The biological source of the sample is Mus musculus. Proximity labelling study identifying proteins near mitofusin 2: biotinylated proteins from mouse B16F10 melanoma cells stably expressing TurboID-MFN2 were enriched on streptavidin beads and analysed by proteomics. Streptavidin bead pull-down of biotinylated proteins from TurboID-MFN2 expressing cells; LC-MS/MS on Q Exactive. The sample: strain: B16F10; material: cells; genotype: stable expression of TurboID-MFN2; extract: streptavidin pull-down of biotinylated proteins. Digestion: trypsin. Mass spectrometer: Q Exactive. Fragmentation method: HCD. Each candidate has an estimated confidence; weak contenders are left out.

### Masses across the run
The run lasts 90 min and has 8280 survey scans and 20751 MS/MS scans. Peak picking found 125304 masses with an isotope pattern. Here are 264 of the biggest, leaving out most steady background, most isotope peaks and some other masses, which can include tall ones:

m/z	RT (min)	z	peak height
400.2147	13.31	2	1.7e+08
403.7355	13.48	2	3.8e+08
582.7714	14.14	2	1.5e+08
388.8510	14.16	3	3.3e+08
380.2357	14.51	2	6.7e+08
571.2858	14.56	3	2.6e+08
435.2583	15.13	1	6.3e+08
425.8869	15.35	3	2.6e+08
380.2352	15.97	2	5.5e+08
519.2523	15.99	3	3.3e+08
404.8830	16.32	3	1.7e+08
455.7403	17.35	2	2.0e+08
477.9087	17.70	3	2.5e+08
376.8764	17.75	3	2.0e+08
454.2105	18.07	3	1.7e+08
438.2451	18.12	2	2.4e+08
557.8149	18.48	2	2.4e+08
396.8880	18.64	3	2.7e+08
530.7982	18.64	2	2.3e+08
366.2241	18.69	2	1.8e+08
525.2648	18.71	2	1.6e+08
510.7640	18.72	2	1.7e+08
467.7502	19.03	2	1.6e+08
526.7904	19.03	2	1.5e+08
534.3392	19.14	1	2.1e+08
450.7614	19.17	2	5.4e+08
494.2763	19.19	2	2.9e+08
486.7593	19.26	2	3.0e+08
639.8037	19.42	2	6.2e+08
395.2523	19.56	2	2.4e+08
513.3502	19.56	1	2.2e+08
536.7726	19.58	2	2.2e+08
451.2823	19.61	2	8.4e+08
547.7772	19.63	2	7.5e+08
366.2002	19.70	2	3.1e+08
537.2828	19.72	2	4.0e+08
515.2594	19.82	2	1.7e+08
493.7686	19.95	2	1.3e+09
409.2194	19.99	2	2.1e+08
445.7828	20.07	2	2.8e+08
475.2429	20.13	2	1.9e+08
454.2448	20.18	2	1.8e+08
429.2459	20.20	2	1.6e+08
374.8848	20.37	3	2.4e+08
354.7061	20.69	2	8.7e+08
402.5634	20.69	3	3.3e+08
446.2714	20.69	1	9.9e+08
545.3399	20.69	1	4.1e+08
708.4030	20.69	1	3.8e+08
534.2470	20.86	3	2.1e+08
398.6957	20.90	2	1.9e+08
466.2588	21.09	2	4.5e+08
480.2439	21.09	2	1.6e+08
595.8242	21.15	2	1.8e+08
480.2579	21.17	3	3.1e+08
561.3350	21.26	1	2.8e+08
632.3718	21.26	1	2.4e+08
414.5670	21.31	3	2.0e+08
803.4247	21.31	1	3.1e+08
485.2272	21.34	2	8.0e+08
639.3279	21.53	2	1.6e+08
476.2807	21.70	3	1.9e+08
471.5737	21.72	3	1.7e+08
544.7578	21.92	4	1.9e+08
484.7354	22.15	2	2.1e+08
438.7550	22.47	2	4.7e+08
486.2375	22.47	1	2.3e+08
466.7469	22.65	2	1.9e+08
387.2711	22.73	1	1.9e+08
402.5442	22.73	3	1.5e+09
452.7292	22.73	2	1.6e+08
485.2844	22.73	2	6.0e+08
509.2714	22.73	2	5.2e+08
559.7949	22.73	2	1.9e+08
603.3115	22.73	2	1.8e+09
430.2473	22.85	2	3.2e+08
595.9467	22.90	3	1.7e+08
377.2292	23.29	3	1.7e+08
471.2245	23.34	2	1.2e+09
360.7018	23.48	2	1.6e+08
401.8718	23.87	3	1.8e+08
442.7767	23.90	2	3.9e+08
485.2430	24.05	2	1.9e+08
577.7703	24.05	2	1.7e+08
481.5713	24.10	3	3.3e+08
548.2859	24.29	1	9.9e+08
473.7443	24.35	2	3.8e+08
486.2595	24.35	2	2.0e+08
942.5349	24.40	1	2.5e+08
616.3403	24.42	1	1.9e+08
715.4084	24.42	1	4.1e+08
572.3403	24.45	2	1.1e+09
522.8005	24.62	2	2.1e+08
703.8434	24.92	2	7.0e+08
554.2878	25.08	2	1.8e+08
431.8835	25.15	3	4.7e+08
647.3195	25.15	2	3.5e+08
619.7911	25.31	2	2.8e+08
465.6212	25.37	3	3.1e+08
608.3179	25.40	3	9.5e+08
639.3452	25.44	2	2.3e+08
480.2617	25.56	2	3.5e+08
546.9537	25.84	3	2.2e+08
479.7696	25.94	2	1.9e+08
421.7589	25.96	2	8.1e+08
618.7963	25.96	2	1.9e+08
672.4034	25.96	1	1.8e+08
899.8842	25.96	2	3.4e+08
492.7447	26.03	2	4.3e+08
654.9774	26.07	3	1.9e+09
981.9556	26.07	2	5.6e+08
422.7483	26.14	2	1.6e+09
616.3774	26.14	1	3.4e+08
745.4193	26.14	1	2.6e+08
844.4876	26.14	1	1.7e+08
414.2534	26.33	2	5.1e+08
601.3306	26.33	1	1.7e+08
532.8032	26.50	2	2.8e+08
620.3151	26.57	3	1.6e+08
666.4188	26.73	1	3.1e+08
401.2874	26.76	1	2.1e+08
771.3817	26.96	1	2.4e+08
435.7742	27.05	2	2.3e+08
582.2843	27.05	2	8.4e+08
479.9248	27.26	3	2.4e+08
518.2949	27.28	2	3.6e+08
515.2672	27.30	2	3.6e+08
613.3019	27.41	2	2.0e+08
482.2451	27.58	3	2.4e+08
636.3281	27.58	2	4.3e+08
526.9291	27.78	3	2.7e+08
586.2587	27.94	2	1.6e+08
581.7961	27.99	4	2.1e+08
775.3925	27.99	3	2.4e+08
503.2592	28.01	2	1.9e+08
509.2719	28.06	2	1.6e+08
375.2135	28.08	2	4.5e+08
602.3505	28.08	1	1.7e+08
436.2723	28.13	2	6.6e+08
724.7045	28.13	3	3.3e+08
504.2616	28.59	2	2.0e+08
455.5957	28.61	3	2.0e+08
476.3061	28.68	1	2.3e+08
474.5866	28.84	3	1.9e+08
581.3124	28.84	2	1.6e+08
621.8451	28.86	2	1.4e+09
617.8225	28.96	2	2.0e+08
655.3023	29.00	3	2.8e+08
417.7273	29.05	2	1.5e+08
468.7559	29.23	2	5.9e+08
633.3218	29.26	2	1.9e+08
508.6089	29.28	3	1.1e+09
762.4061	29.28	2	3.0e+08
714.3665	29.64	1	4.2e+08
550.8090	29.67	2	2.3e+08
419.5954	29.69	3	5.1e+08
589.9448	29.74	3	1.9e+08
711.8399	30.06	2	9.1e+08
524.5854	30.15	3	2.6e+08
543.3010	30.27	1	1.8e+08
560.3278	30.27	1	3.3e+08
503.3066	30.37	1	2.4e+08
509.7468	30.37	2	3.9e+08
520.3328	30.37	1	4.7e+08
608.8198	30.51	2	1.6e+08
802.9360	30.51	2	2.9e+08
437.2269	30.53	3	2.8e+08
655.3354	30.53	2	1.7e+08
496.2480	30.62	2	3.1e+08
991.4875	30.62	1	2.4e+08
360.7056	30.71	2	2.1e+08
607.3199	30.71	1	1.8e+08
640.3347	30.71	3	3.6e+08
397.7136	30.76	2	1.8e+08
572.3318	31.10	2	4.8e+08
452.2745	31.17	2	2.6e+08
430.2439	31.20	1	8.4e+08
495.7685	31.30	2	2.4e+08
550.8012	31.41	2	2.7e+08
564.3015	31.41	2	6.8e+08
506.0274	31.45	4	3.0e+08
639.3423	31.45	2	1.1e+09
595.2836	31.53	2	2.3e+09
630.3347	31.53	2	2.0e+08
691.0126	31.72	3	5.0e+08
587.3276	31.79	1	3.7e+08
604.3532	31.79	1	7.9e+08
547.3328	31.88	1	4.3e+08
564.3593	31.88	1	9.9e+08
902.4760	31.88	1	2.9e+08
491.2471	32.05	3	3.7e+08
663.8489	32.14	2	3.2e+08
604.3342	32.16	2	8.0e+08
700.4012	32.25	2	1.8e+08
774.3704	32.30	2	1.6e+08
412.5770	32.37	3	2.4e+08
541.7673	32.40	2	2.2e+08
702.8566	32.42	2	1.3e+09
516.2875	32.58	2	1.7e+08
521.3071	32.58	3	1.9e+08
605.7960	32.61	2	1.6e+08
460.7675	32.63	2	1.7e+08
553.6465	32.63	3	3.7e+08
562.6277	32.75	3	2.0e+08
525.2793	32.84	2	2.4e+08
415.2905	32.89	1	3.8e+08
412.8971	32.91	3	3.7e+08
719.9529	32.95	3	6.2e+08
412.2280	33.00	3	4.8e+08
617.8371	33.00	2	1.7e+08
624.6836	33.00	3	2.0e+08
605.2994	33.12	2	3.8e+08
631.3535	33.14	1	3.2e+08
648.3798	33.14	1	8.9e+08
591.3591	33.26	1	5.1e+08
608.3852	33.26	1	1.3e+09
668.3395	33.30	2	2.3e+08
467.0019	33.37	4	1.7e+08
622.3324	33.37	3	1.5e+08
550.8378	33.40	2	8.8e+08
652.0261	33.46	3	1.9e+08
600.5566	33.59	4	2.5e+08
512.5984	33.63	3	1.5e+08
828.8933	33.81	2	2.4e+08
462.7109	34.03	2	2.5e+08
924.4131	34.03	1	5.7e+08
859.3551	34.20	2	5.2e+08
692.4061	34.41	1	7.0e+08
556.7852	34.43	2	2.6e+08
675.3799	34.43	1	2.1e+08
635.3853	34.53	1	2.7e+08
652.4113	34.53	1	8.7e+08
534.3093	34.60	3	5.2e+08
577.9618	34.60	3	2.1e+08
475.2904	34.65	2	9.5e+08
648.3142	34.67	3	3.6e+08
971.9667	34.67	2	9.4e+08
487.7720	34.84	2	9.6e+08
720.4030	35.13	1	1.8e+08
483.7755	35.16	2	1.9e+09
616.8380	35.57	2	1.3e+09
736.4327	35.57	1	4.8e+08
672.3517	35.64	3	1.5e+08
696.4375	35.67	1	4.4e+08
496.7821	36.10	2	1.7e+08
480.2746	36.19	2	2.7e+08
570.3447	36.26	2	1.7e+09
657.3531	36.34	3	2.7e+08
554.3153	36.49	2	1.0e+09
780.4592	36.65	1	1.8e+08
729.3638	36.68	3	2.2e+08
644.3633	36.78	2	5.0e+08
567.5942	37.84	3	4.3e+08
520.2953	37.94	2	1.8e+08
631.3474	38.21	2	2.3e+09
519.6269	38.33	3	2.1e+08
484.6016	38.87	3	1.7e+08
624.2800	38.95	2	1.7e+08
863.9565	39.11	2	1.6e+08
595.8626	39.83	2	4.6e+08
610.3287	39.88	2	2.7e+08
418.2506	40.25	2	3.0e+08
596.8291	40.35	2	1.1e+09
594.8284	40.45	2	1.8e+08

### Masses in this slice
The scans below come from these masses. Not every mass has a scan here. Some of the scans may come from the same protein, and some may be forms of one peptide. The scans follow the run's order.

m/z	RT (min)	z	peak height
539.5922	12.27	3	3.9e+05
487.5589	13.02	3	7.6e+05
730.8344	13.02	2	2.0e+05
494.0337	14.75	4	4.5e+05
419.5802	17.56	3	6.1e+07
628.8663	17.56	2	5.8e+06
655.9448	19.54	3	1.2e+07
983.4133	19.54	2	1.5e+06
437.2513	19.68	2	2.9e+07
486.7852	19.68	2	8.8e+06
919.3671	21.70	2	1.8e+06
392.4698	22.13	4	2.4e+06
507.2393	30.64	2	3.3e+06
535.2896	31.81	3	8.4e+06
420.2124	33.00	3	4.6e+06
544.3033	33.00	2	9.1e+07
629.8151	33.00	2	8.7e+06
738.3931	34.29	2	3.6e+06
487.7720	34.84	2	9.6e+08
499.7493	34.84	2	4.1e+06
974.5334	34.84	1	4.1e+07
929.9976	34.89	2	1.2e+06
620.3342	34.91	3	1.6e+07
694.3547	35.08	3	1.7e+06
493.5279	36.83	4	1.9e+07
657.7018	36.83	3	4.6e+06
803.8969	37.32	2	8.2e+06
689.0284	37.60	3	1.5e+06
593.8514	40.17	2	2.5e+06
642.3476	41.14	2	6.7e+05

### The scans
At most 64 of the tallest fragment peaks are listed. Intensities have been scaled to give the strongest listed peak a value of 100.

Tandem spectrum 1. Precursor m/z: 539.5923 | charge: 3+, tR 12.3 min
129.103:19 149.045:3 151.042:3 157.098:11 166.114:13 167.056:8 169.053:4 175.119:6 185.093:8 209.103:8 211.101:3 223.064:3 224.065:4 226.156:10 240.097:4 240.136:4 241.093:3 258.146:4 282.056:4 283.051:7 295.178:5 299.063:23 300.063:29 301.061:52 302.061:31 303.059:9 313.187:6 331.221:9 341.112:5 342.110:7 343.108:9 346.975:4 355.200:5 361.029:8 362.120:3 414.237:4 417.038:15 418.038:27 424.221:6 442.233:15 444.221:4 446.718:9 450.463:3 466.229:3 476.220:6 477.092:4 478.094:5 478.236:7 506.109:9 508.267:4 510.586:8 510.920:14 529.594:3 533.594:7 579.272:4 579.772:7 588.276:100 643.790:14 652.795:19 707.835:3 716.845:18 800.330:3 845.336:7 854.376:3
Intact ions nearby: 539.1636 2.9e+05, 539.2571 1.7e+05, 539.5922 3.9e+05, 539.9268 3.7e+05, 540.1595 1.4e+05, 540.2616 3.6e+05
Top candidate: SPKEPGEGGGTSSDRR
Assignment confidence: highly likely, 90%
Could also be: none
Ions assigned:
| m/z | ion |
|---|---|
| 157.098 | b3++ |
| 166.114 | y2++ |
| 175.119 | y1 |
| 185.093 | b2 |
| 295.178 | b3-H2O |
| 313.187 | b3 |
| 331.221 | y2 |
| 355.200 | int PKE |
| 414.237 | a4 |
| 424.221 | b4-H2O |
| 442.233 | b4 |
| 446.718 | y9++ |
| 478.236 | y14+++ |
| 510.586 | y15+++ |
| 510.920 | y15+++ 13C |
| 533.594 | p-H2O+++ |
| 579.272 | b6-NH3 |
| 588.276 | y12++ |
| 643.790 | b14++ |
| 652.795 | y13++ |
| 707.835 | y14-H2O++ |
| 716.845 | y14++ |

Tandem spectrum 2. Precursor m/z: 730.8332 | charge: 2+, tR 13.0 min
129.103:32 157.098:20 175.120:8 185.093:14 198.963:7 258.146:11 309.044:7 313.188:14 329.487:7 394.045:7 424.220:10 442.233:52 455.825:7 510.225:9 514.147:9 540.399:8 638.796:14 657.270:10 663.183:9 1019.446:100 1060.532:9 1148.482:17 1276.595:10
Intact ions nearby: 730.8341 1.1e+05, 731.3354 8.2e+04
Compared with scan 1, this peptide measures about 156.10 Da lighter. Shared peaks include that scan's b2, b3, b4 and y1. Moved by the same mass, divided by the ion's charge: scan 1's y12++ to 510.225 (y11++ here), y14++ to 638.796 (y13++ here).
Top candidate: SPKEPGEGGGTSSDR
Assignment confidence: highly likely, 90%
Could also be: none
Ions assigned:
| m/z | ion |
|---|---|
| 157.098 | a2 |
| 175.120 | y1 |
| 185.093 | b2 |
| 258.146 | int KE |
| 313.188 | b3 |
| 424.220 | b4-H2O |
| 442.233 | b4 |
| 510.225 | y11++ |
| 638.796 | y13++ |
| 1019.446 | y11 |
| 1148.482 | y12 |
| 1276.595 | y13 |

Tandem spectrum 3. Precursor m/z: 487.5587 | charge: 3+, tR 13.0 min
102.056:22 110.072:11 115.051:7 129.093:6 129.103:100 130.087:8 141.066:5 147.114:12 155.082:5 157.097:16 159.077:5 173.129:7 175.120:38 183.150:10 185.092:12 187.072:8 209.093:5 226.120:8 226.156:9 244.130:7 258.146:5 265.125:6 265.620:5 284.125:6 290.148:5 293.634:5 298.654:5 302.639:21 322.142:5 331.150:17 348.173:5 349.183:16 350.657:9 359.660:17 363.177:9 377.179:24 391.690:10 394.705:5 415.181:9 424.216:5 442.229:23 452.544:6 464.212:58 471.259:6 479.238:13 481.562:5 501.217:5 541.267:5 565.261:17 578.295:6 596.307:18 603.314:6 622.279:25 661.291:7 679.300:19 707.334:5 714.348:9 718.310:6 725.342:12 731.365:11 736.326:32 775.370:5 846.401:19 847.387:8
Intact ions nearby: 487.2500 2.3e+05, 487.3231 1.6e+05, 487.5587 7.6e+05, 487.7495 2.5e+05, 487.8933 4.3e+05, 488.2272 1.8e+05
The same neutral mass as scan 2, in a different charge state and at about the same time. Recurring here: scan 2's b2, b4 and y1.
Top candidate: SPKEPGEGGGTSSDR
Assignment confidence: almost certain, 99%
Could also be: none
Ions assigned:
| m/z | ion |
|---|---|
| 102.056 | imm. E |
| 115.051 | int GG |
| 141.066 | int GT-H2O |
| 155.082 | int PG |
| 157.097 | b3++ |
| 159.077 | int GT |
| 175.120 | y1 |
| 185.092 | b2 |
| 187.072 | int GE |
| 226.156 | int PK |
| 258.146 | int KE |
| 284.125 | int EPG |
| 290.148 | y2 |
| 298.654 | b6++ |
| 302.639 | y6-H2O++ |
| 331.150 | y7-H2O++ |
| 359.660 | y8-H2O++ |
| 363.177 | b7++ |
| 377.179 | y3 |
| 391.690 | b8++ |
| 424.216 | b4-H2O |
| 442.229 | b4 |
| 464.212 | y4 |
| 481.562 | p-H2O+++ |
| 501.217 | y11-H2O++ |
| 565.261 | y5 |
| 578.295 | b6-H2O |
| 596.307 | b6 |
| 622.279 | y6 |
| 661.291 | y7-H2O |
| 679.300 | y7 |
| 707.334 | b7-H2O |
| 718.310 | y8-H2O |
| 725.342 | b7 |
| 736.326 | y8 |

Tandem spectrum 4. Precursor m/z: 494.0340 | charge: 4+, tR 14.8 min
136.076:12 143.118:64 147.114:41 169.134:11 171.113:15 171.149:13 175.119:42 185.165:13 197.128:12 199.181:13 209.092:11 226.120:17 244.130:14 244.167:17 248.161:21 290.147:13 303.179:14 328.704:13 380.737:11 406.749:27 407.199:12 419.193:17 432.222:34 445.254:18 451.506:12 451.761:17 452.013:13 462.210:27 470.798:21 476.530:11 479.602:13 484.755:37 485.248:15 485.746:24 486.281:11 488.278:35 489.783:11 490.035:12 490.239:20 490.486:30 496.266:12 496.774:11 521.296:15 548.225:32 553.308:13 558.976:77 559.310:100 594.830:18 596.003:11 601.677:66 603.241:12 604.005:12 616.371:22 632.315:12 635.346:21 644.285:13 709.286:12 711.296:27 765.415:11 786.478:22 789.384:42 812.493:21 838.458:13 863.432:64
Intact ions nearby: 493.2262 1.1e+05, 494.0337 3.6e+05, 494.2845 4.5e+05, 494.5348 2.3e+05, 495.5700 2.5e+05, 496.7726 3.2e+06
Top candidate: AVKPRPHPVKPMNTTATK
Assignment confidence: almost certain, 99%
Could also be: none
Ions assigned:
| m/z | ion |
|---|---|
| 143.118 | a2 |
| 147.114 | y1 |
| 171.113 | b2 |
| 248.161 | y2 |
| 432.222 | y8++ |
| 451.506 | y16++++ |
| 451.761 | y16++++ 13C |
| 452.013 | y16++++ 13C2 |
| 488.278 | int PRPH |
| 489.783 | p-NH3++++ |
| 490.035 | p-NH3++++ 13C |
| 496.266 | y9++ |
| 521.296 | y5 |
| 558.976 | y15+++ |
| 559.310 | y15+++ 13C |
| 601.677 | y16+++ |
| 635.346 | y6 |
| 786.478 | b7 |
| 863.432 | y8 |

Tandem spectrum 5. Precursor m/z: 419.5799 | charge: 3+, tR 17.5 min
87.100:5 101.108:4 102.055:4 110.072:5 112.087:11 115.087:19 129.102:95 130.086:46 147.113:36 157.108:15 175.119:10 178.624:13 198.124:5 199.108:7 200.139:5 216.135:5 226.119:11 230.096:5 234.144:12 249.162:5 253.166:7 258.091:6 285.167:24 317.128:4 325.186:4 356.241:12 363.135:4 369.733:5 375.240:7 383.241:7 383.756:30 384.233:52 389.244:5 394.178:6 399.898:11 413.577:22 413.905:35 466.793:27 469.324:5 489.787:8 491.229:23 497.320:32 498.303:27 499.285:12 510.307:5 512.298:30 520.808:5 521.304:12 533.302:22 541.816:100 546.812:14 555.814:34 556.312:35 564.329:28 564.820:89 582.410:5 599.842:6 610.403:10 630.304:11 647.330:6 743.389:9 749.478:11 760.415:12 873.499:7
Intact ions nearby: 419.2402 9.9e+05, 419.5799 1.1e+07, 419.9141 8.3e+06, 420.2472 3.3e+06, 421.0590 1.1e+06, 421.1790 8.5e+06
Top candidate: RQVLIRPC[Carbamidomethyl]SK
Assignment confidence: almost certain, 99%
Could also be: none
Ions assigned:
| m/z | ion |
|---|---|
| 101.108 | imm. K |
| 112.087 | imm. R-NH3 |
| 129.102 | y1-H2O |
| 130.086 | y1-NH3 |
| 147.113 | y1 |
| 216.135 | y2-H2O |
| 230.096 | int PC[Carbamidomethyl]-CO |
| 234.144 | y2 |
| 249.162 | b4++ |
| 258.091 | int PC[Carbamidomethyl] |
| 285.167 | b2 |
| 356.241 | a3 |
| 375.240 | b6-NH3++ |
| 383.756 | b6++ |
| 384.233 | b3 |
| 394.178 | y3 |
| 413.577 | p-H2O+++ |
| 413.905 | p-NH3+++ |
| 469.324 | a4 |
| 491.229 | y4 |
| 497.320 | b4 |
| 512.298 | b8++ |
| 541.816 | y9-H2O++ |
| 546.812 | b9-H2O++ |
| 555.814 | b9++ |
| 556.312 | b9++ 13C |
| 582.410 | a5 |
| 610.403 | b5 |
| 630.304 | y5-NH3 |
| 647.330 | y5 |
| 743.389 | y6-NH3 |
| 749.478 | b6-NH3 |
| 760.415 | y6 |
| 873.499 | y7 |

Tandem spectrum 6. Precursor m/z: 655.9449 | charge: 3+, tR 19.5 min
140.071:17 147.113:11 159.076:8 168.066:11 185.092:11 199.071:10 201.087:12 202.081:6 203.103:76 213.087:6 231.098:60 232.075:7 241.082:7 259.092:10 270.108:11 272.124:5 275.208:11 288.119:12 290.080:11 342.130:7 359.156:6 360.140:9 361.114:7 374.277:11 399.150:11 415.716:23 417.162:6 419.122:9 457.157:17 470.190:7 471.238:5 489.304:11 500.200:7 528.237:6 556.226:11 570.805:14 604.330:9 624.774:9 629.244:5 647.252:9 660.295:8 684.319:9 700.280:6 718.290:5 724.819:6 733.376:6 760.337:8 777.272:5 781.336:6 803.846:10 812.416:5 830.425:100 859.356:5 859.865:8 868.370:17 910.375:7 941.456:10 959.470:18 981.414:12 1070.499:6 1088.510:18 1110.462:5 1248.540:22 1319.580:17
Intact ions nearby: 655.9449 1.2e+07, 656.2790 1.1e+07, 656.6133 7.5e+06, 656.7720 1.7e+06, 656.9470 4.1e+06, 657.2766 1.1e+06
Top candidate: TEESAEAC[Carbamidomethyl]EEPEDDVKK
Assignment confidence: almost certain, 99%
Could also be: none
Ions assigned:
| m/z | ion |
|---|---|
| 147.113 | y1 |
| 159.076 | int SA |
| 201.087 | int AE |
| 203.103 | a2 |
| 213.087 | b2-H2O |
| 231.098 | b2 |
| 232.075 | int AC[Carbamidomethyl] |
| 241.082 | int EE-H2O |
| 259.092 | int EE |
| 270.108 | int ESA-H2O |
| 272.124 | int AEA |
| 275.208 | y2 |
| 288.119 | int ESA |
| 290.080 | int C[Carbamidomethyl]E |
| 342.130 | b3-H2O |
| 359.156 | int SAEA |
| 360.140 | b3 |
| 374.277 | y3 |
| 415.716 | y7++ |
| 417.162 | int EESA |
| 419.122 | int C[Carbamidomethyl]EE |
| 457.157 | int PEDD |
| 489.304 | y4 |
| 500.200 | b5-H2O |
| 556.226 | int PEDDV |
| 604.330 | y5 |
| 624.774 | y10++ |
| 629.244 | b6-H2O |
| 647.252 | b6 |
| 660.295 | y11++ |
| 684.319 | int PEDDVK |
| 700.280 | b7-H2O |
| 718.290 | b7 |
| 724.819 | y12++ |
| 733.376 | y6 |
| 760.337 | y13++ |
| 803.846 | y14++ |
| 812.416 | y7-H2O |
| 830.425 | y7 |
| 859.865 | y15-NH3++ |
| 868.370 | y15++ |
| 941.456 | y8-H2O |
| 959.470 | y8 |
| 1070.499 | y9-H2O |
| 1088.510 | y9 |
| 1248.540 | y10 |
| 1319.580 | y11 |
Looks chimeric with: NSEAEDQDFEK (2+, m/z 656.27): b2 202.081, y6 781.336, y7 910.375, y8 981.414, y9 1110.462

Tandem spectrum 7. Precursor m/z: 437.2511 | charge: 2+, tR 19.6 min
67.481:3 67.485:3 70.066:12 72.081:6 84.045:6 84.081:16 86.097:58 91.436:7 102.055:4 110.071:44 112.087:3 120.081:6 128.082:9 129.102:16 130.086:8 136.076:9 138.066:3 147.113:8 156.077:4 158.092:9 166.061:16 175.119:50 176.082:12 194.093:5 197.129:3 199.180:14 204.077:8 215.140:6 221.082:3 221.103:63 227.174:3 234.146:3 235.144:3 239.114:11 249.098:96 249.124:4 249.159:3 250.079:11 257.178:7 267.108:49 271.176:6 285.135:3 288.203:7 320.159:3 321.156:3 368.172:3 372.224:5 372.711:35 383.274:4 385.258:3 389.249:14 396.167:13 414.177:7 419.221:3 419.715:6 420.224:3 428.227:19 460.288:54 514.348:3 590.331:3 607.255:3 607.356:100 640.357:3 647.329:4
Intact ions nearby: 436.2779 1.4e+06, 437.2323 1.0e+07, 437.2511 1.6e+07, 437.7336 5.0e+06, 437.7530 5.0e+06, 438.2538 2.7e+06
Top candidate: LIRPC[Carbamidomethyl]SK
Assignment confidence: about even, 45%
Could also be: none
Ions assigned:
| m/z | ion |
|---|---|
| 70.066 | imm. P |
| 84.081 | imm. K-NH3 |
| 86.097 | imm. L/I |
| 112.087 | imm. R-NH3 |
| 129.102 | y1-H2O |
| 130.086 | y1-NH3 |
| 147.113 | y1 |
| 199.180 | a2 |
| 227.174 | b2 |
| 234.146 | y2 |
| 383.274 | b3 |
| 640.357 | b5 |
| 647.329 | y5 |

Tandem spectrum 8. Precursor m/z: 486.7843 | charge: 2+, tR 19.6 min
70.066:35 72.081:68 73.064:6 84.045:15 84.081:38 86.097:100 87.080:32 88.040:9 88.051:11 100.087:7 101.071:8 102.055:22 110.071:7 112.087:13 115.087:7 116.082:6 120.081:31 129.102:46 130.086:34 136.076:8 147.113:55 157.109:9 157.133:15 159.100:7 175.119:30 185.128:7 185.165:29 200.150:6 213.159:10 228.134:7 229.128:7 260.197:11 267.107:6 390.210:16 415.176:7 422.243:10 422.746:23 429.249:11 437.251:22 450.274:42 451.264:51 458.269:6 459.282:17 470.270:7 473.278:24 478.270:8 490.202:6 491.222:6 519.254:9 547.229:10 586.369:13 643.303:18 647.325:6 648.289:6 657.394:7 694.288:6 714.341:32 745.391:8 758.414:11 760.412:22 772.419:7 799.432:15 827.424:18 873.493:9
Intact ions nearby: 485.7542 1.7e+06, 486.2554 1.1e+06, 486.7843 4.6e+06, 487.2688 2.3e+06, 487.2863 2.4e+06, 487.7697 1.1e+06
Against scan 5, the neutral mass is about 284.16 Da lighter. Shared peaks include scan 5's y1, y4, y5, y6 and y7. Moved by the same mass: scan 5's b4 to 213.159 (b2 here).
Top candidate: VLIRPC[Carbamidomethyl]SK
Assignment confidence: almost certain, 98%
Could also be: none
Ions assigned:
| m/z | ion |
|---|---|
| 70.066 | imm. P |
| 72.081 | imm. V |
| 84.081 | imm. K-NH3 |
| 86.097 | imm. L/I |
| 112.087 | imm. R-NH3 |
| 129.102 | y1-H2O |
| 130.086 | y1-NH3 |
| 147.113 | y1 |
| 185.165 | a2 |
| 213.159 | b2 |
| 437.251 | y7++ |
| 478.270 | p-NH3++ |
| 491.222 | y4 |
| 647.325 | y5 |
| 760.412 | y6 |
| 873.493 | y7 |

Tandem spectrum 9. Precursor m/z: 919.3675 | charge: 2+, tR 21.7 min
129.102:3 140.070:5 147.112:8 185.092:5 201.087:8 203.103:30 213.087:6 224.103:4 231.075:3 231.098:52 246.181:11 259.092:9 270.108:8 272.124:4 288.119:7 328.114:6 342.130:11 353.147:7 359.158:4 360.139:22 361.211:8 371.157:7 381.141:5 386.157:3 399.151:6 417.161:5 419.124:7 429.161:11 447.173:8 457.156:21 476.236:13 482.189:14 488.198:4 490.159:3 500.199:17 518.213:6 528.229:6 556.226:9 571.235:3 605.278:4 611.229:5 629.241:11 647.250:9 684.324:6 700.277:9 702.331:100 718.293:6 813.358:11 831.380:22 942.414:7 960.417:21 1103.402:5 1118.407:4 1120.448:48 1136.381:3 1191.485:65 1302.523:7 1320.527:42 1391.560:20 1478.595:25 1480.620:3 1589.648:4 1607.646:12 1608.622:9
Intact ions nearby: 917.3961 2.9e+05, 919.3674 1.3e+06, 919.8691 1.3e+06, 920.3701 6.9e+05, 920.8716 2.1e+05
Compared with scan 6, the neutral mass is about 128.09 Da lighter. Recurring here: that scan's b2, b3, b6, b7 and y1. Moved by the same mass: that scan's y3 to 246.181 (y2 here), y4 to 361.211 (y3 here), y5 to 476.236 (y4 here), y6 to 605.278 (y5 here), y7 to 702.331 (y6 here).
Top candidate: TEESAEAC[Carbamidomethyl]EEPEDDVK
Assignment confidence: almost certain, 99%
Could also be: none
Ions assigned:
| m/z | ion |
|---|---|
| 129.102 | y1-H2O |
| 147.112 | y1 |
| 201.087 | int AE |
| 203.103 | a2 |
| 213.087 | b2-H2O |
| 231.098 | b2 |
| 246.181 | y2 |
| 259.092 | int EE |
| 270.108 | int ESA-H2O |
| 272.124 | int AEA |
| 288.119 | int ESA |
| 342.130 | b3-H2O |
| 359.158 | int SAEA |
| 360.139 | b3 |
| 361.211 | y3 |
| 417.161 | int EESA |
| 419.124 | int C[Carbamidomethyl]EE |
| 429.161 | b4-H2O |
| 447.173 | b4 |
| 457.156 | int PEDD |
| 476.236 | y4 |
| 490.159 | int EAC[Carbamidomethyl]E |
| 500.199 | b5-H2O |
| 518.213 | b5 |
| 556.226 | int PEDDV |
| 605.278 | y5 |
| 629.241 | b6-H2O |
| 647.250 | b6 |
| 684.324 | y6-H2O |
| 700.277 | b7-H2O |
| 702.331 | y6 |
| 718.293 | b7 |
| 813.358 | y7-H2O |
| 831.380 | y7 |
| 942.414 | y8-H2O |
| 960.417 | y8 |
| 1120.448 | y9 |
| 1191.485 | y10 |
| 1302.523 | y11-H2O |
| 1320.527 | y11 |
| 1391.560 | y12 |
| 1478.595 | y13 |
| 1607.646 | y14 |

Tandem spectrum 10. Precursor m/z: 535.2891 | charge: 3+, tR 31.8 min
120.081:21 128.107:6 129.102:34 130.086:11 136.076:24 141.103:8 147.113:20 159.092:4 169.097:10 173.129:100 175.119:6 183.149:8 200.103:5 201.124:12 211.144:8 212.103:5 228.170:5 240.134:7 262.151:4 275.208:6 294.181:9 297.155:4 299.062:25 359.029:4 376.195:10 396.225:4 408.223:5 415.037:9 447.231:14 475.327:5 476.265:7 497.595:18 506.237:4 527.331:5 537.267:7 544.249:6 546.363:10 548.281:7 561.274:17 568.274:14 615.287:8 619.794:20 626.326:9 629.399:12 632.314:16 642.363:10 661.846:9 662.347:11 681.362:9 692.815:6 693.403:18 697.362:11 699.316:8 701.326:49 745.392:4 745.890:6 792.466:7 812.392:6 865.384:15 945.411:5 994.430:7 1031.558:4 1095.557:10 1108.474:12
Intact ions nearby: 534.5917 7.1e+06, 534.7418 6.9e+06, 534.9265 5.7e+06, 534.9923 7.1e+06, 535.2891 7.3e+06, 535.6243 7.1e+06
Top candidate: LPAAGVGDMVM[Oxidation]ATVKK
Assignment confidence: almost certain, 99%
Could also be: none
Ions assigned:
| m/z | ion |
|---|---|
| 129.102 | y1-H2O |
| 130.086 | y1-NH3 |
| 147.113 | y1 |
| 183.149 | a2 |
| 200.103 | int AAG |
| 211.144 | b2 |
| 240.134 | int PAA |
| 275.208 | y2 |
| 297.155 | int PAAG |
| 396.225 | int PAAGV |
| 475.327 | y4 |
| 497.595 | y15+++ |
| 546.363 | y5 |
| 548.281 | y10++ |
| 626.326 | y12++ |
| 629.399 | y6-CH4SO |
| 661.846 | y13++ |
| 662.347 | y13++ 13C |
| 681.362 | b8 |
| 693.403 | y6 |
| 697.362 | y14++ |
| 745.890 | y15++ |
| 792.466 | y7 |
| 812.392 | b9 |
| 1031.558 | y10-CH4SO |
| 1095.557 | y10 |

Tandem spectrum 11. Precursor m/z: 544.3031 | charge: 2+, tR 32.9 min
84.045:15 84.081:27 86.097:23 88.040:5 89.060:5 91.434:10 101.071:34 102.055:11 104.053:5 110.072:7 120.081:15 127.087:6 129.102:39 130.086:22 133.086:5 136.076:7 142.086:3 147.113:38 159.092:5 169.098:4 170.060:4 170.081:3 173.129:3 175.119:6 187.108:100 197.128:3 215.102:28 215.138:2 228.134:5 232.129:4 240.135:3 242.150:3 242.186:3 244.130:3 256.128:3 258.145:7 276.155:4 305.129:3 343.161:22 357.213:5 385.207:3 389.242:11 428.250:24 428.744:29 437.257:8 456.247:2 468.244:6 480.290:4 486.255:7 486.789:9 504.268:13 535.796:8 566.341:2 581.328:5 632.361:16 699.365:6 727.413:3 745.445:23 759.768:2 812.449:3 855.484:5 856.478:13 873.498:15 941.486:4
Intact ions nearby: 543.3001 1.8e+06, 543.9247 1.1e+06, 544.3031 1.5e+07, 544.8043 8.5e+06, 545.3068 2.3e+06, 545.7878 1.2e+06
Top candidate: DVQLKDLEK
Assignment confidence: almost certain, 99%
Could also be: none
Ions assigned:
| m/z | ion |
|---|---|
| 84.045 | imm. E-H2O |
| 84.081 | imm. K-NH3 |
| 86.097 | imm. L/I |
| 88.040 | a1 |
| 101.071 | imm. Q |
| 102.055 | imm. E |
| 129.102 | y1-H2O |
| 130.086 | y1-NH3 |
| 147.113 | y1 |
| 187.108 | a2 |
| 215.102 | b2 |
| 228.134 | int VQ |
| 242.150 | int QL |
| 242.186 | int LK |
| 244.130 | int KD |
| 258.145 | y2-H2O |
| 276.155 | y2 |
| 343.161 | b3 |
| 357.213 | int LKD |
| 389.242 | y3 |
| 428.250 | y7-H2O++ |
| 428.744 | y7-NH3++ |
| 437.257 | y7++ |
| 456.247 | b4 |
| 486.255 | y4-H2O |
| 486.789 | y8++ |
| 504.268 | y4 |
| 535.796 | p-NH3++ |
| 632.361 | y5 |
| 699.365 | b6 |
| 745.445 | y6 |
| 812.449 | b7 |
| 855.484 | y7-H2O |
| 856.478 | y7-NH3 |
| 873.498 | y7 |
| 941.486 | b8 |

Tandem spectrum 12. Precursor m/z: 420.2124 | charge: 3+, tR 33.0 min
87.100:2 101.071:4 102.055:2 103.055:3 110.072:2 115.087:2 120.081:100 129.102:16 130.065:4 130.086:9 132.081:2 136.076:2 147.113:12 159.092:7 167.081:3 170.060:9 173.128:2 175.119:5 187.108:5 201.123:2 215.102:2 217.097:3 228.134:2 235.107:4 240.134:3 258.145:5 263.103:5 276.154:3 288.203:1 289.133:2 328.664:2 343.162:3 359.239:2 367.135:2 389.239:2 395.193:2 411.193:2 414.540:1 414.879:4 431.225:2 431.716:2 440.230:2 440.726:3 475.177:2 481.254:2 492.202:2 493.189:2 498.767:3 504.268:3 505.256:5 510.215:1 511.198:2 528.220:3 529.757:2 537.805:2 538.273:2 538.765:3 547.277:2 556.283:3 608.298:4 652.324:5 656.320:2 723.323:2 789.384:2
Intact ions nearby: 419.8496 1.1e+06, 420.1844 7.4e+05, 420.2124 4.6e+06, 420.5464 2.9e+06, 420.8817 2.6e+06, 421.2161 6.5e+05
Relative to scan 11, the neutral mass is about 171.02 Da heavier. The two peak together, so the shorter may have broken off the longer in the ion source. Shared peaks include that scan's y1, y2 and y3.
Top candidate: FDVQLKDLEK and an aluminium ion in place of three protons (+23.958 Da), position not fixed by the fragments
Assignment confidence: highly likely, 90%
Could also be: none
Ions assigned:
| m/z | ion |
|---|---|
| 101.071 | imm. Q |
| 102.055 | imm. E |
| 120.081 | imm. F |
| 129.102 | y1-H2O |
| 130.086 | y1-NH3 |
| 147.113 | y1 |
| 187.108 | int DV-CO |
| 215.102 | int DV |
| 228.134 | int VQ |
| 235.107 | a2 |
| 258.145 | y2-H2O |
| 263.103 | b2 |
| 276.154 | y2 |
| 328.664 | y5++ |
| 343.162 | int DVQ |
| 389.239 | y3 |
| 414.540 | p-NH3+++ |
| 440.230 | y7-H2O++ |
| 440.726 | y7-NH3++ |
| 498.767 | y8++ |
| 510.215 | y4-H2O |
| 511.198 | y4-NH3 |
| 528.220 | y4 |
| 547.277 | y9-H2O++ |
| 556.283 | y9++ |
| 656.320 | y5 |

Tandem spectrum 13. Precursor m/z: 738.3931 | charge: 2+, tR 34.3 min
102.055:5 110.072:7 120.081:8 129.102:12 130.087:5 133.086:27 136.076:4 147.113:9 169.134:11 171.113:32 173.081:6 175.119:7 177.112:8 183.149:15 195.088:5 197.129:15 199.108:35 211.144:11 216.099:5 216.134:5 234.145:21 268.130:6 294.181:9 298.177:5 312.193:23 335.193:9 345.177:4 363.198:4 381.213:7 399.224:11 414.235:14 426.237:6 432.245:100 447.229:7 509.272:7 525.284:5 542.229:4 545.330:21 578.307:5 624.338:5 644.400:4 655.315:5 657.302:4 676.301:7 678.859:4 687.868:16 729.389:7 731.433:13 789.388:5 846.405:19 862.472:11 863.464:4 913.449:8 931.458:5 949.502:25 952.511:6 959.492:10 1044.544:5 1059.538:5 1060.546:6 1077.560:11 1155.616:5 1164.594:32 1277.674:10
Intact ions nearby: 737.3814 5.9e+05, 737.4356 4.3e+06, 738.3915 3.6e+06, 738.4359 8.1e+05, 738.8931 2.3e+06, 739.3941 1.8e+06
Top candidate: TPLSQSMSVLPTSK
Assignment confidence: almost certain, 99%
Could also be: none
Ions assigned:
| m/z | ion |
|---|---|
| 129.102 | y1-H2O |
| 130.087 | y1-NH3 |
| 147.113 | y1 |
| 171.113 | a2 |
| 183.149 | int PL-CO |
| 199.108 | b2 |
| 211.144 | int PL |
| 216.099 | int SQ |
| 216.134 | y2-H2O |
| 234.145 | y2 |
| 294.181 | b3-H2O |
| 298.177 | int PLS |
| 312.193 | b3 |
| 335.193 | y3 |
| 381.213 | b4-H2O |
| 399.224 | b4 |
| 414.235 | y4-H2O |
| 426.237 | int PLSQ |
| 432.245 | y4 |
| 509.272 | b5-H2O |
| 545.330 | y5 |
| 644.400 | y6 |
| 678.859 | y13-H2O++ |
| 687.868 | y13++ |
| 729.389 | p-H2O++ |
| 731.433 | y7 |
| 862.472 | y8 |
| 913.449 | b9-H2O |
| 931.458 | b9 |
| 949.502 | y9 |
| 1044.544 | b10 |
| 1060.546 | y10-NH3 |
| 1077.560 | y10 |
| 1164.594 | y11 |
| 1277.674 | y12 |

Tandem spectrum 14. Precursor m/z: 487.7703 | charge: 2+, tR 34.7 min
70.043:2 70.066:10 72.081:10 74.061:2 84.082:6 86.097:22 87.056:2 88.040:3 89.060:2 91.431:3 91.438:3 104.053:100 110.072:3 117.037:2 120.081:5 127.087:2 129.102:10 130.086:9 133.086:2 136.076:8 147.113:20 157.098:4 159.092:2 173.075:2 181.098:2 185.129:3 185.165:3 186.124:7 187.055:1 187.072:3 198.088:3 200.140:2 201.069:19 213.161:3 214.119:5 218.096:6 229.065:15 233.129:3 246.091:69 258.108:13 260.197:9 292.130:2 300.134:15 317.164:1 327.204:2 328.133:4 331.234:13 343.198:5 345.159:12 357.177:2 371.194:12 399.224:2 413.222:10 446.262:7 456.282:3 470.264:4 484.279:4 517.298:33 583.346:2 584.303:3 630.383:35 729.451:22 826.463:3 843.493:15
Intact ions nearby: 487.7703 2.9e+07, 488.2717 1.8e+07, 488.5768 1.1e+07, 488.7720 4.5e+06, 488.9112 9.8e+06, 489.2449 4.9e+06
Top candidate: MNVLADALK
Assignment confidence: almost certain, 99%
Could also be: none
Ions assigned:
| m/z | ion |
|---|---|
| 72.081 | imm. V |
| 84.082 | imm. K-NH3 |
| 86.097 | imm. L/I |
| 87.056 | imm. N |
| 88.040 | imm. D |
| 104.053 | imm. M |
| 129.102 | y1-H2O |
| 130.086 | y1-NH3 |
| 147.113 | y1 |
| 185.129 | int LA |
| 185.165 | int VL-CO |
| 186.124 | int NV-CO |
| 187.072 | int AD |
| 213.161 | int VL |
| 214.119 | int NV |
| 218.096 | a2 |
| 229.065 | b2-NH3 |
| 246.091 | b2 |
| 258.108 | int ADA |
| 260.197 | y2 |
| 317.164 | a3 |
| 327.204 | int NVL |
| 328.133 | b3-NH3 |
| 331.234 | y3 |
| 345.159 | b3 |
| 371.194 | int LADA |
| 399.224 | int VLAD |
| 446.262 | y4 |
| 517.298 | y5 |
| 630.383 | y6 |
| 729.451 | y7 |
| 826.463 | y8-NH3 |
| 843.493 | y8 |

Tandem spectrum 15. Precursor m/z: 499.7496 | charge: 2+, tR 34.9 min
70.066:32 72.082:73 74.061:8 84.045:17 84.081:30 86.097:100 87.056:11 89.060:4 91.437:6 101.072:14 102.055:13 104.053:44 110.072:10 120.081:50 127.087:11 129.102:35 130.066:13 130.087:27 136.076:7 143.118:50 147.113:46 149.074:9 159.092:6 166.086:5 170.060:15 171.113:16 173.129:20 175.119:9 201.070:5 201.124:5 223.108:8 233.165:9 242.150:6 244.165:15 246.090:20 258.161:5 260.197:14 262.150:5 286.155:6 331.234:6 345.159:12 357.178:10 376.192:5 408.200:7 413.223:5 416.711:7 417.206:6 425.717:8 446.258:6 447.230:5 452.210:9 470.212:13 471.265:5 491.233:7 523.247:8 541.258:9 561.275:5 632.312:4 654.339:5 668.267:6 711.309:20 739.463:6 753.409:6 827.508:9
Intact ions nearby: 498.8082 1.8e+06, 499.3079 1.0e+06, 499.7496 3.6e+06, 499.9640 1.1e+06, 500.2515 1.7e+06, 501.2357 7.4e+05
Relative to scan 14, the neutral mass is about 23.96 Da heavier. Recurring here: that scan's b2, b3, y1, y2 and y3. Moved by the same mass: that scan's y5 to 541.258, y6 to 654.339, y7 to 753.409.
Top candidate: MNVLADALK with an aluminium ion in place of three protons (+23.958 Da) (unlocalised)
Assignment confidence: highly likely, 90%
Could also be: none
Ions assigned:
| m/z | ion |
|---|---|
| 72.082 | imm. V |
| 84.081 | imm. K-NH3 |
| 86.097 | imm. L/I |
| 87.056 | imm. N |
| 104.053 | imm. M |
| 129.102 | y1-H2O |
| 130.087 | y1-NH3 |
| 147.113 | y1 |
| 246.090 | b2 |
| 260.197 | y2 |
| 331.234 | y3 |
| 345.159 | b3 |
| 425.717 | y8-NH3++ |
| 452.210 | y4-H2O |
| 491.233 | p-NH3++ |
| 523.247 | y5-H2O |
| 541.258 | y5 |
| 654.339 | y6 |
| 668.267 | b6 |
| 753.409 | y7 |

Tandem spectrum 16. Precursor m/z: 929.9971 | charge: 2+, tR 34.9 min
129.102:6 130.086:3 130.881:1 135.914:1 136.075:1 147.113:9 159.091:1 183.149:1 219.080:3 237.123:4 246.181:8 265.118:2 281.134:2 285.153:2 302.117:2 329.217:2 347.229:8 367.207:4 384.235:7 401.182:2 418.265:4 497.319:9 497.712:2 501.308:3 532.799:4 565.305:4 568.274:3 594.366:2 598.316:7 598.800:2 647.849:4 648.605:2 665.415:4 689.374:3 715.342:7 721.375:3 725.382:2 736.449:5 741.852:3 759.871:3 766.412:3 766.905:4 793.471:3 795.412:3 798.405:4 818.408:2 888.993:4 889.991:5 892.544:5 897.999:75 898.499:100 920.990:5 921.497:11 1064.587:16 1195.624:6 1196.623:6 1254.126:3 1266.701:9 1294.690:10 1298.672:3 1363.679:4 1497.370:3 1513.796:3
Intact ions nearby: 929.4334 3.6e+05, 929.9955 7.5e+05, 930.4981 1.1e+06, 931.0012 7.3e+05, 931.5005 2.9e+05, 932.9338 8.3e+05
Top candidate: LNRLPAAGVGDMVM[Oxidation]ATVK
Assignment confidence: almost certain, 99%
Could also be: none
Ions assigned:
| m/z | ion |
|---|---|
| 129.102 | y1-H2O |
| 130.086 | y1-NH3 |
| 147.113 | y1 |
| 246.181 | y2 |
| 285.153 | int AGVG |
| 329.217 | y3-H2O |
| 347.229 | y3 |
| 367.207 | b3-NH3 |
| 384.235 | b3 |
| 418.265 | y4 |
| 497.319 | b4 |
| 532.799 | b11++ |
| 565.305 | y5 |
| 594.366 | b5 |
| 598.316 | b12++ |
| 647.849 | b13++ |
| 665.415 | b6 |
| 721.375 | b14++ |
| 736.449 | b7 |
| 793.471 | b8 |
| 795.412 | y7 |
| 798.405 | b16-H2O++ |
| 892.544 | b9 |
| 897.999 | p-CH4SO++ |
| 898.499 | p-CH4SO++ 13C |
| 920.990 | p-H2O++ |
| 921.497 | p-NH3++ |
| 1064.587 | b11 |
| 1195.624 | b12 |
| 1196.623 | b12 13C |
| 1266.701 | a13 |
| 1294.690 | b13 |
| 1298.672 | y14-CH4SO |

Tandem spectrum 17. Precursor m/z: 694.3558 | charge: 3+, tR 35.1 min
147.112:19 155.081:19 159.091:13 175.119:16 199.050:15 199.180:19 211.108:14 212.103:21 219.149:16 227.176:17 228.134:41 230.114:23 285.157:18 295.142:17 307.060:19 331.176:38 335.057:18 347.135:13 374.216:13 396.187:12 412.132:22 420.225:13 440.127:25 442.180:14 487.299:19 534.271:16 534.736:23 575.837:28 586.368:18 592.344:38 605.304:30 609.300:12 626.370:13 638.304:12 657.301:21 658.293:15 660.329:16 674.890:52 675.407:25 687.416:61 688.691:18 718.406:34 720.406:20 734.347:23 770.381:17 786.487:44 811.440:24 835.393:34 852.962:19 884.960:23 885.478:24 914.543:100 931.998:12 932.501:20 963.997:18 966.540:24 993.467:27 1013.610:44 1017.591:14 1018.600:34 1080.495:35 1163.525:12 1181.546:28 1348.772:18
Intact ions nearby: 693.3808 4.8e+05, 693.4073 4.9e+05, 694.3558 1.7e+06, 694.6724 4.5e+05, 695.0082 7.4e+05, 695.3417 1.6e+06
Top candidate: GPGTM[Oxidation]WSPTHVQVTVLQAR
Assignment confidence: almost certain, 99%
Could also be: none
Ions assigned:
| m/z | ion |
|---|---|
| 155.081 | b2 |
| 159.091 | imm. W |
| 175.119 | y1 |
| 212.103 | b3 |
| 228.134 | int VQ |
| 295.142 | b4-H2O |
| 374.216 | y3 |
| 396.187 | b5-CH4SO |
| 442.180 | b5-H2O |
| 487.299 | y4 |
| 534.736 | b10++ |
| 575.837 | y10++ |
| 586.368 | y5 |
| 674.890 | y12++ |
| 687.416 | y6 |
| 688.691 | p-NH3+++ |
| 718.406 | y13++ |
| 786.487 | y7 |
| 811.440 | y14++ |
| 852.962 | y15-CH4SO++ |
| 884.960 | y15++ |
| 914.543 | y8 |
| 931.998 | y17-CH4SO++ |
| 932.501 | y17-CH4SO++ 13C |
| 963.997 | y17++ |
| 1013.610 | y9 |
| 1348.772 | y12 |

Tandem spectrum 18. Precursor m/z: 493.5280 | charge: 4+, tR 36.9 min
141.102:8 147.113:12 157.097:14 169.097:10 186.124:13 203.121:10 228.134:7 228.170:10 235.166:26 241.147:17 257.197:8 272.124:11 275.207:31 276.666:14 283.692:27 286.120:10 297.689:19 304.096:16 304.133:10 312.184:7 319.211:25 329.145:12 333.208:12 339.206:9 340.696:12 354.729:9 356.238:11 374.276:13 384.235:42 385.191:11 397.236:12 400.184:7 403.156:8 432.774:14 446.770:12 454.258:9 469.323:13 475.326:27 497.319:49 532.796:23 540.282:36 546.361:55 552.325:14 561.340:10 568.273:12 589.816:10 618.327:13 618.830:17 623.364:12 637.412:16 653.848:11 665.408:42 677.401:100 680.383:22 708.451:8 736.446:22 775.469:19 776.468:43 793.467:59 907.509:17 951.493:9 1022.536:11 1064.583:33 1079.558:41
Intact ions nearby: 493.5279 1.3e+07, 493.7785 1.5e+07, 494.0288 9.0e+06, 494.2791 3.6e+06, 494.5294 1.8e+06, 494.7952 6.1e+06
Compared with scan 16, this peptide measures about 112.10 Da heavier. Recurring here: that scan's b3, b4, b6, b7, b8, b11, b11++ and y1. Shifted by that mass: that scan's y5 to 677.401 (y6 here), y7 to 907.509 (y8 here).
Top candidate: LNRLPAAGVGDMVMATVKK
Assignment confidence: almost certain, 99%
Could also be: none
Ions assigned:
| m/z | ion |
|---|---|
| 141.102 | int PA-CO |
| 147.113 | y1 |
| 157.097 | int GV |
| 169.097 | int PA |
| 228.134 | b2 |
| 228.170 | int VK |
| 257.197 | y2-H2O |
| 272.124 | int VGD |
| 275.207 | y2 |
| 286.120 | int MAT-H2O |
| 297.689 | b5++ |
| 304.096 | int GDM |
| 304.133 | int MAT |
| 329.145 | int GVGD |
| 333.208 | b6++ |
| 339.206 | y6++ |
| 356.238 | a3 |
| 374.276 | y3 |
| 384.235 | b3 |
| 397.236 | b8++ |
| 446.770 | b9++ |
| 454.258 | y8++ |
| 469.323 | a4 |
| 475.326 | y4 |
| 497.319 | b4 |
| 532.796 | b11++ |
| 540.282 | y10++ |
| 546.361 | y5 |
| 589.816 | y11++ |
| 618.327 | y12++ |
| 618.830 | y12++ 13C |
| 637.412 | a6 |
| 653.848 | y13++ |
| 665.408 | b6 |
| 677.401 | y6 |
| 708.451 | a7 |
| 736.446 | b7 |
| 776.468 | y7 |
| 793.467 | b8 |
| 907.509 | y8 |
| 1022.536 | y9 |
| 1064.583 | b11 |
| 1079.558 | y10 |

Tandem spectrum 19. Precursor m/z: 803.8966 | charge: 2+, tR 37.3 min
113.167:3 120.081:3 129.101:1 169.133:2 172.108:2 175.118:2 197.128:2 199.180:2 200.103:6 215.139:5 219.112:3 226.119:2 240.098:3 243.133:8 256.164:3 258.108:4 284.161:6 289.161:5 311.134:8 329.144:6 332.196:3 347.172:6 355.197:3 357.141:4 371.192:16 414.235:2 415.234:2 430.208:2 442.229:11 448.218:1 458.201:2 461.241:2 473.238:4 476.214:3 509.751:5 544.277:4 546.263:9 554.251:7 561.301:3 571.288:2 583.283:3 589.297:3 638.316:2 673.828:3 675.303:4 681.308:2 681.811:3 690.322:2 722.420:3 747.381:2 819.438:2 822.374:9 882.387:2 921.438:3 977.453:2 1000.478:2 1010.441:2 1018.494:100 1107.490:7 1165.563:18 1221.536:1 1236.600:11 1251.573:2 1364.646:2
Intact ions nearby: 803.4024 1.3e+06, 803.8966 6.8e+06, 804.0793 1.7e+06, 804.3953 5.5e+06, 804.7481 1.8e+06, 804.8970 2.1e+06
Top candidate: IEQAFPVFEGAEGGR
Assignment confidence: almost certain, 99%
Could also be: none
Ions assigned:
| m/z | ion |
|---|---|
| 120.081 | imm. F |
| 169.133 | int PV-CO |
| 172.108 | int QA-CO |
| 175.118 | y1 |
| 197.128 | int PV |
| 200.103 | int QA |
| 215.139 | a2 |
| 219.112 | int AF |
| 240.098 | int EQ-H2O |
| 243.133 | b2 |
| 258.108 | int EQ |
| 289.161 | y3 |
| 311.134 | int EQA-H2O |
| 329.144 | int EQA |
| 347.172 | int QAF |
| 371.192 | b3 |
| 414.235 | a4 |
| 415.234 | int AFPV |
| 442.229 | b4 |
| 473.238 | int PVFE |
| 476.214 | int EQAF |
| 509.751 | y10++ |
| 546.263 | y6 |
| 561.301 | a5 |
| 571.288 | b5-H2O |
| 583.283 | y11++ |
| 589.297 | b5 |
| 673.828 | y13-H2O++ |
| 675.303 | y7 |
| 822.374 | y8 |
| 921.438 | y9 |
| 1000.478 | y10-H2O |
| 1018.494 | y10 |
| 1165.563 | y11 |
| 1236.600 | y12 |
| 1364.646 | y13 |

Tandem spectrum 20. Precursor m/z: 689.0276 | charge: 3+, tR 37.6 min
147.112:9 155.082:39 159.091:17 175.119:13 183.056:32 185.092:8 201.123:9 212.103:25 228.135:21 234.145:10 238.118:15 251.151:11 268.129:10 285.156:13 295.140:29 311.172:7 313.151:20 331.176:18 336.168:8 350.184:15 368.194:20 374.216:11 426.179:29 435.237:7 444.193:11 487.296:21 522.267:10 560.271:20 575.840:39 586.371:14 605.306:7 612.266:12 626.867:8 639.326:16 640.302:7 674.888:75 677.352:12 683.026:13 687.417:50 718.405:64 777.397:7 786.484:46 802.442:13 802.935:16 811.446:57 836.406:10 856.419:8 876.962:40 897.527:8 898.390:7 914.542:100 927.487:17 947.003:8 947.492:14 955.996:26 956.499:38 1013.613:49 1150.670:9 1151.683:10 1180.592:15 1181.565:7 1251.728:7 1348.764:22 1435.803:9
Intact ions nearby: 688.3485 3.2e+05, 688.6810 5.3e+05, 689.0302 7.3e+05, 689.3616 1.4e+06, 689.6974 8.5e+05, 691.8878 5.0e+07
Against scan 17, this peptide measures about 15.98 Da lighter. Shared peaks include scan 17's y7, y8, y9, y10++, y12, y12++, y13++ and y14++. Moved by the same mass, divided by the ion's charge: scan 17's y15++ to 876.962, y17++ to 955.996.
Top candidate: GPGTMWSPTHVQVTVLQAR
Assignment confidence: almost certain, 99%
Could also be: none
Ions assigned:
| m/z | ion |
|---|---|
| 155.082 | b2 |
| 159.091 | imm. W |
| 175.119 | y1 |
| 185.092 | int SP |
| 201.123 | int VT |
| 212.103 | b3 |
| 228.135 | int VQ |
| 285.156 | a4 |
| 295.140 | b4-H2O |
| 313.151 | b4 |
| 336.168 | int PTH |
| 374.216 | y3 |
| 426.179 | b5-H2O |
| 435.237 | int PTHV |
| 444.193 | b5 |
| 487.296 | y4 |
| 575.840 | y10++ |
| 586.371 | y5 |
| 612.266 | b6-H2O |
| 640.302 | b12++ |
| 674.888 | y12++ |
| 683.026 | p-H2O+++ |
| 687.417 | y6 |
| 718.405 | y13++ |
| 786.484 | y7 |
| 802.442 | y14-H2O++ |
| 802.935 | y14-NH3++ |
| 811.446 | y14++ |
| 876.962 | y15++ |
| 897.527 | y8-NH3 |
| 914.542 | y8 |
| 927.487 | y16++ |
| 947.003 | y17-H2O++ |
| 947.492 | y17-NH3++ |
| 955.996 | y17++ |
| 956.499 | y17++ 13C |
| 1013.613 | y9 |
| 1150.670 | y10 |
| 1251.728 | y11 |
| 1348.764 | y12 |
| 1435.803 | y13 |

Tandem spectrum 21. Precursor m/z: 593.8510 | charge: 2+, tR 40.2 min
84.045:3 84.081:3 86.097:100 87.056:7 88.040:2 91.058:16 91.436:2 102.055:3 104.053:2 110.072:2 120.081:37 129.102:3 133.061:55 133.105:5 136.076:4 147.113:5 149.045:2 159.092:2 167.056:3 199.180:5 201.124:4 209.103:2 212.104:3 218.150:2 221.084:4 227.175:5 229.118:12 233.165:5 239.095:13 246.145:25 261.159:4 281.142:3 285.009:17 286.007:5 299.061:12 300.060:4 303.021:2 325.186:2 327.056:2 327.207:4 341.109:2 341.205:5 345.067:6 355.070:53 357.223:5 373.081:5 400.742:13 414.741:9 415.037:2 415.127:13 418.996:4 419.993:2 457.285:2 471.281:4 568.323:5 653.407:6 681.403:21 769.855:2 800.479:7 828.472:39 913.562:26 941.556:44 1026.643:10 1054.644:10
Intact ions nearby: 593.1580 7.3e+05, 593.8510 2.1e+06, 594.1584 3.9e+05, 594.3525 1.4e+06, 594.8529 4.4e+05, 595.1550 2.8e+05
Top candidate: unidentified

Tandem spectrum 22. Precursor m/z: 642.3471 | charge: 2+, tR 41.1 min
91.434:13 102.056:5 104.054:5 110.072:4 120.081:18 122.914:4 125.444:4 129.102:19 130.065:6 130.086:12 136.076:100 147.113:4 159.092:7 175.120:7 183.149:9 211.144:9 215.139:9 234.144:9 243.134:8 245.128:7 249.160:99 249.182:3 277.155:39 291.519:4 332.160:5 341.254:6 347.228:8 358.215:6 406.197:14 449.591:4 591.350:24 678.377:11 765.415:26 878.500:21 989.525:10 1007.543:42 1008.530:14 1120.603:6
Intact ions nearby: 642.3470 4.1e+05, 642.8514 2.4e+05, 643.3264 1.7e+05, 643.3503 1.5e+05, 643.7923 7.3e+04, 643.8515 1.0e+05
Top candidate: YLELSSPFLSK
Assignment confidence: almost certain, 99%
Could also be: none
Ions assigned:
| m/z | ion |
|---|---|
| 102.056 | imm. E |
| 120.081 | imm. F |
| 129.102 | y1-H2O |
| 130.086 | y1-NH3 |
| 136.076 | imm. Y |
| 147.113 | y1 |
| 215.139 | int LE-CO |
| 234.144 | y2 |
| 243.134 | int LE |
| 245.128 | int PF |
| 249.160 | a2 |
| 277.155 | b2 |
| 332.160 | int SPF |
| 347.228 | y3 |
| 358.215 | int PFL |
| 406.197 | b3 |
| 591.350 | y5 |
| 678.377 | y6 |
| 765.415 | y7 |
| 878.500 | y8 |
| 989.525 | y9-H2O |
| 1007.543 | y9 |

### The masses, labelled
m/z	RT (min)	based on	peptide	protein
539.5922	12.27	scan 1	SPKEPGEGGGTSSDRR	Rab11fip1
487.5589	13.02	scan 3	SPKEPGEGGGTSSDR	Rab11fip1
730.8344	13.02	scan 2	SPKEPGEGGGTSSDR	Rab11fip1
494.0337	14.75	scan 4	AVKPRPHPVKPMNTTATK	Rab11fip1
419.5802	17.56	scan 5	RQVLIRPC[Carbamidomethyl]SK	Rps15a
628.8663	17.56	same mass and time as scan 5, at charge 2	RQVLIRPC[Carbamidomethyl]SK	Rps15a
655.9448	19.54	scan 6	TEESAEAC[Carbamidomethyl]EEPEDDVKK	Ddx18
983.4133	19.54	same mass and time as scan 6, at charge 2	TEESAEAC[Carbamidomethyl]EEPEDDVKK	Ddx18
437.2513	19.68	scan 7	LIRPC[Carbamidomethyl]SK (only a guess)	Rps15a, if the peptide is right
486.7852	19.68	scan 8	VLIRPC[Carbamidomethyl]SK	Rps15a
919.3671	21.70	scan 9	TEESAEAC[Carbamidomethyl]EEPEDDVK	Ddx18
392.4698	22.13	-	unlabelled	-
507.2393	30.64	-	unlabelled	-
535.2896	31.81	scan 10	LPAAGVGDMVM[Oxidation]ATVKK	Rpl23
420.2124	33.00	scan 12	FDVQLKDLEK, carrying an aluminium ion in place of three protons (+23.958 Da) at an undetermined site	Rps15a
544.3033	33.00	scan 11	DVQLKDLEK	Rps15a
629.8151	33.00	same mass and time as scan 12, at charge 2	FDVQLKDLEK with an aluminium ion in place of three protons (+23.958 Da) (unlocalised)	Rps15a
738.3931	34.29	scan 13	TPLSQSMSVLPTSK	Rab11fip1
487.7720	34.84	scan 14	MNVLADALK	Rps15a
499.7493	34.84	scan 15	MNVLADALK and an aluminium ion in place of three protons (+23.958 Da), position not fixed by the fragments	Rps15a
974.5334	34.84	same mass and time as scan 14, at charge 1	MNVLADALK	Rps15a
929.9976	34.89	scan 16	LNRLPAAGVGDMVM[Oxidation]ATVK	Rpl23
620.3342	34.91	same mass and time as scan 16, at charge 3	LNRLPAAGVGDMVM[Oxidation]ATVK	Rpl23
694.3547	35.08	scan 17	GPGTM[Oxidation]WSPTHVQVTVLQAR	Rab11fip1
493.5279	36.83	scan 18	LNRLPAAGVGDMVMATVKK	Rpl23
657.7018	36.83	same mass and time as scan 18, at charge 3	LNRLPAAGVGDMVMATVKK	Rpl23
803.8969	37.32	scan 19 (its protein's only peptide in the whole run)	IEQAFPVFEGAEGGR	gag (rests on one peptide)
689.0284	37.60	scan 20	GPGTMWSPTHVQVTVLQAR	Rab11fip1
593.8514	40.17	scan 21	unlabelled	-
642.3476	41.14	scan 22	YLELSSPFLSK	Syne2

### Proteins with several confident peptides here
- Scans 1, 2, 3, 4, 13, 17 and 20: 5 peptides of Rab11 family-interacting protein 1 (Rab11fip1, Q9D620). These scans cover residues 10-28, 231-244, 366-381 and 533-550 of its 645 residues.
- Scans 5, 8, 11, 12, 14 and 15: 5 peptides of Small ribosomal subunit protein uS8 (Rps15a, P62245). These scans cover residues 4-12, 23-32 and 79-88 of its 130 residues. Scan 7 may belong here too.
- Scans 6 and 9: 2 peptides of ATP-dependent RNA helicase DDX18 (Ddx18, Q8K363). These scans cover residues 131-147 of its 660 residues.
- Scans 10, 16 and 18: 3 peptides of Large ribosomal subunit protein uL14 (Rpl23, P62830). These scans cover residues 49-67 of its 140 residues.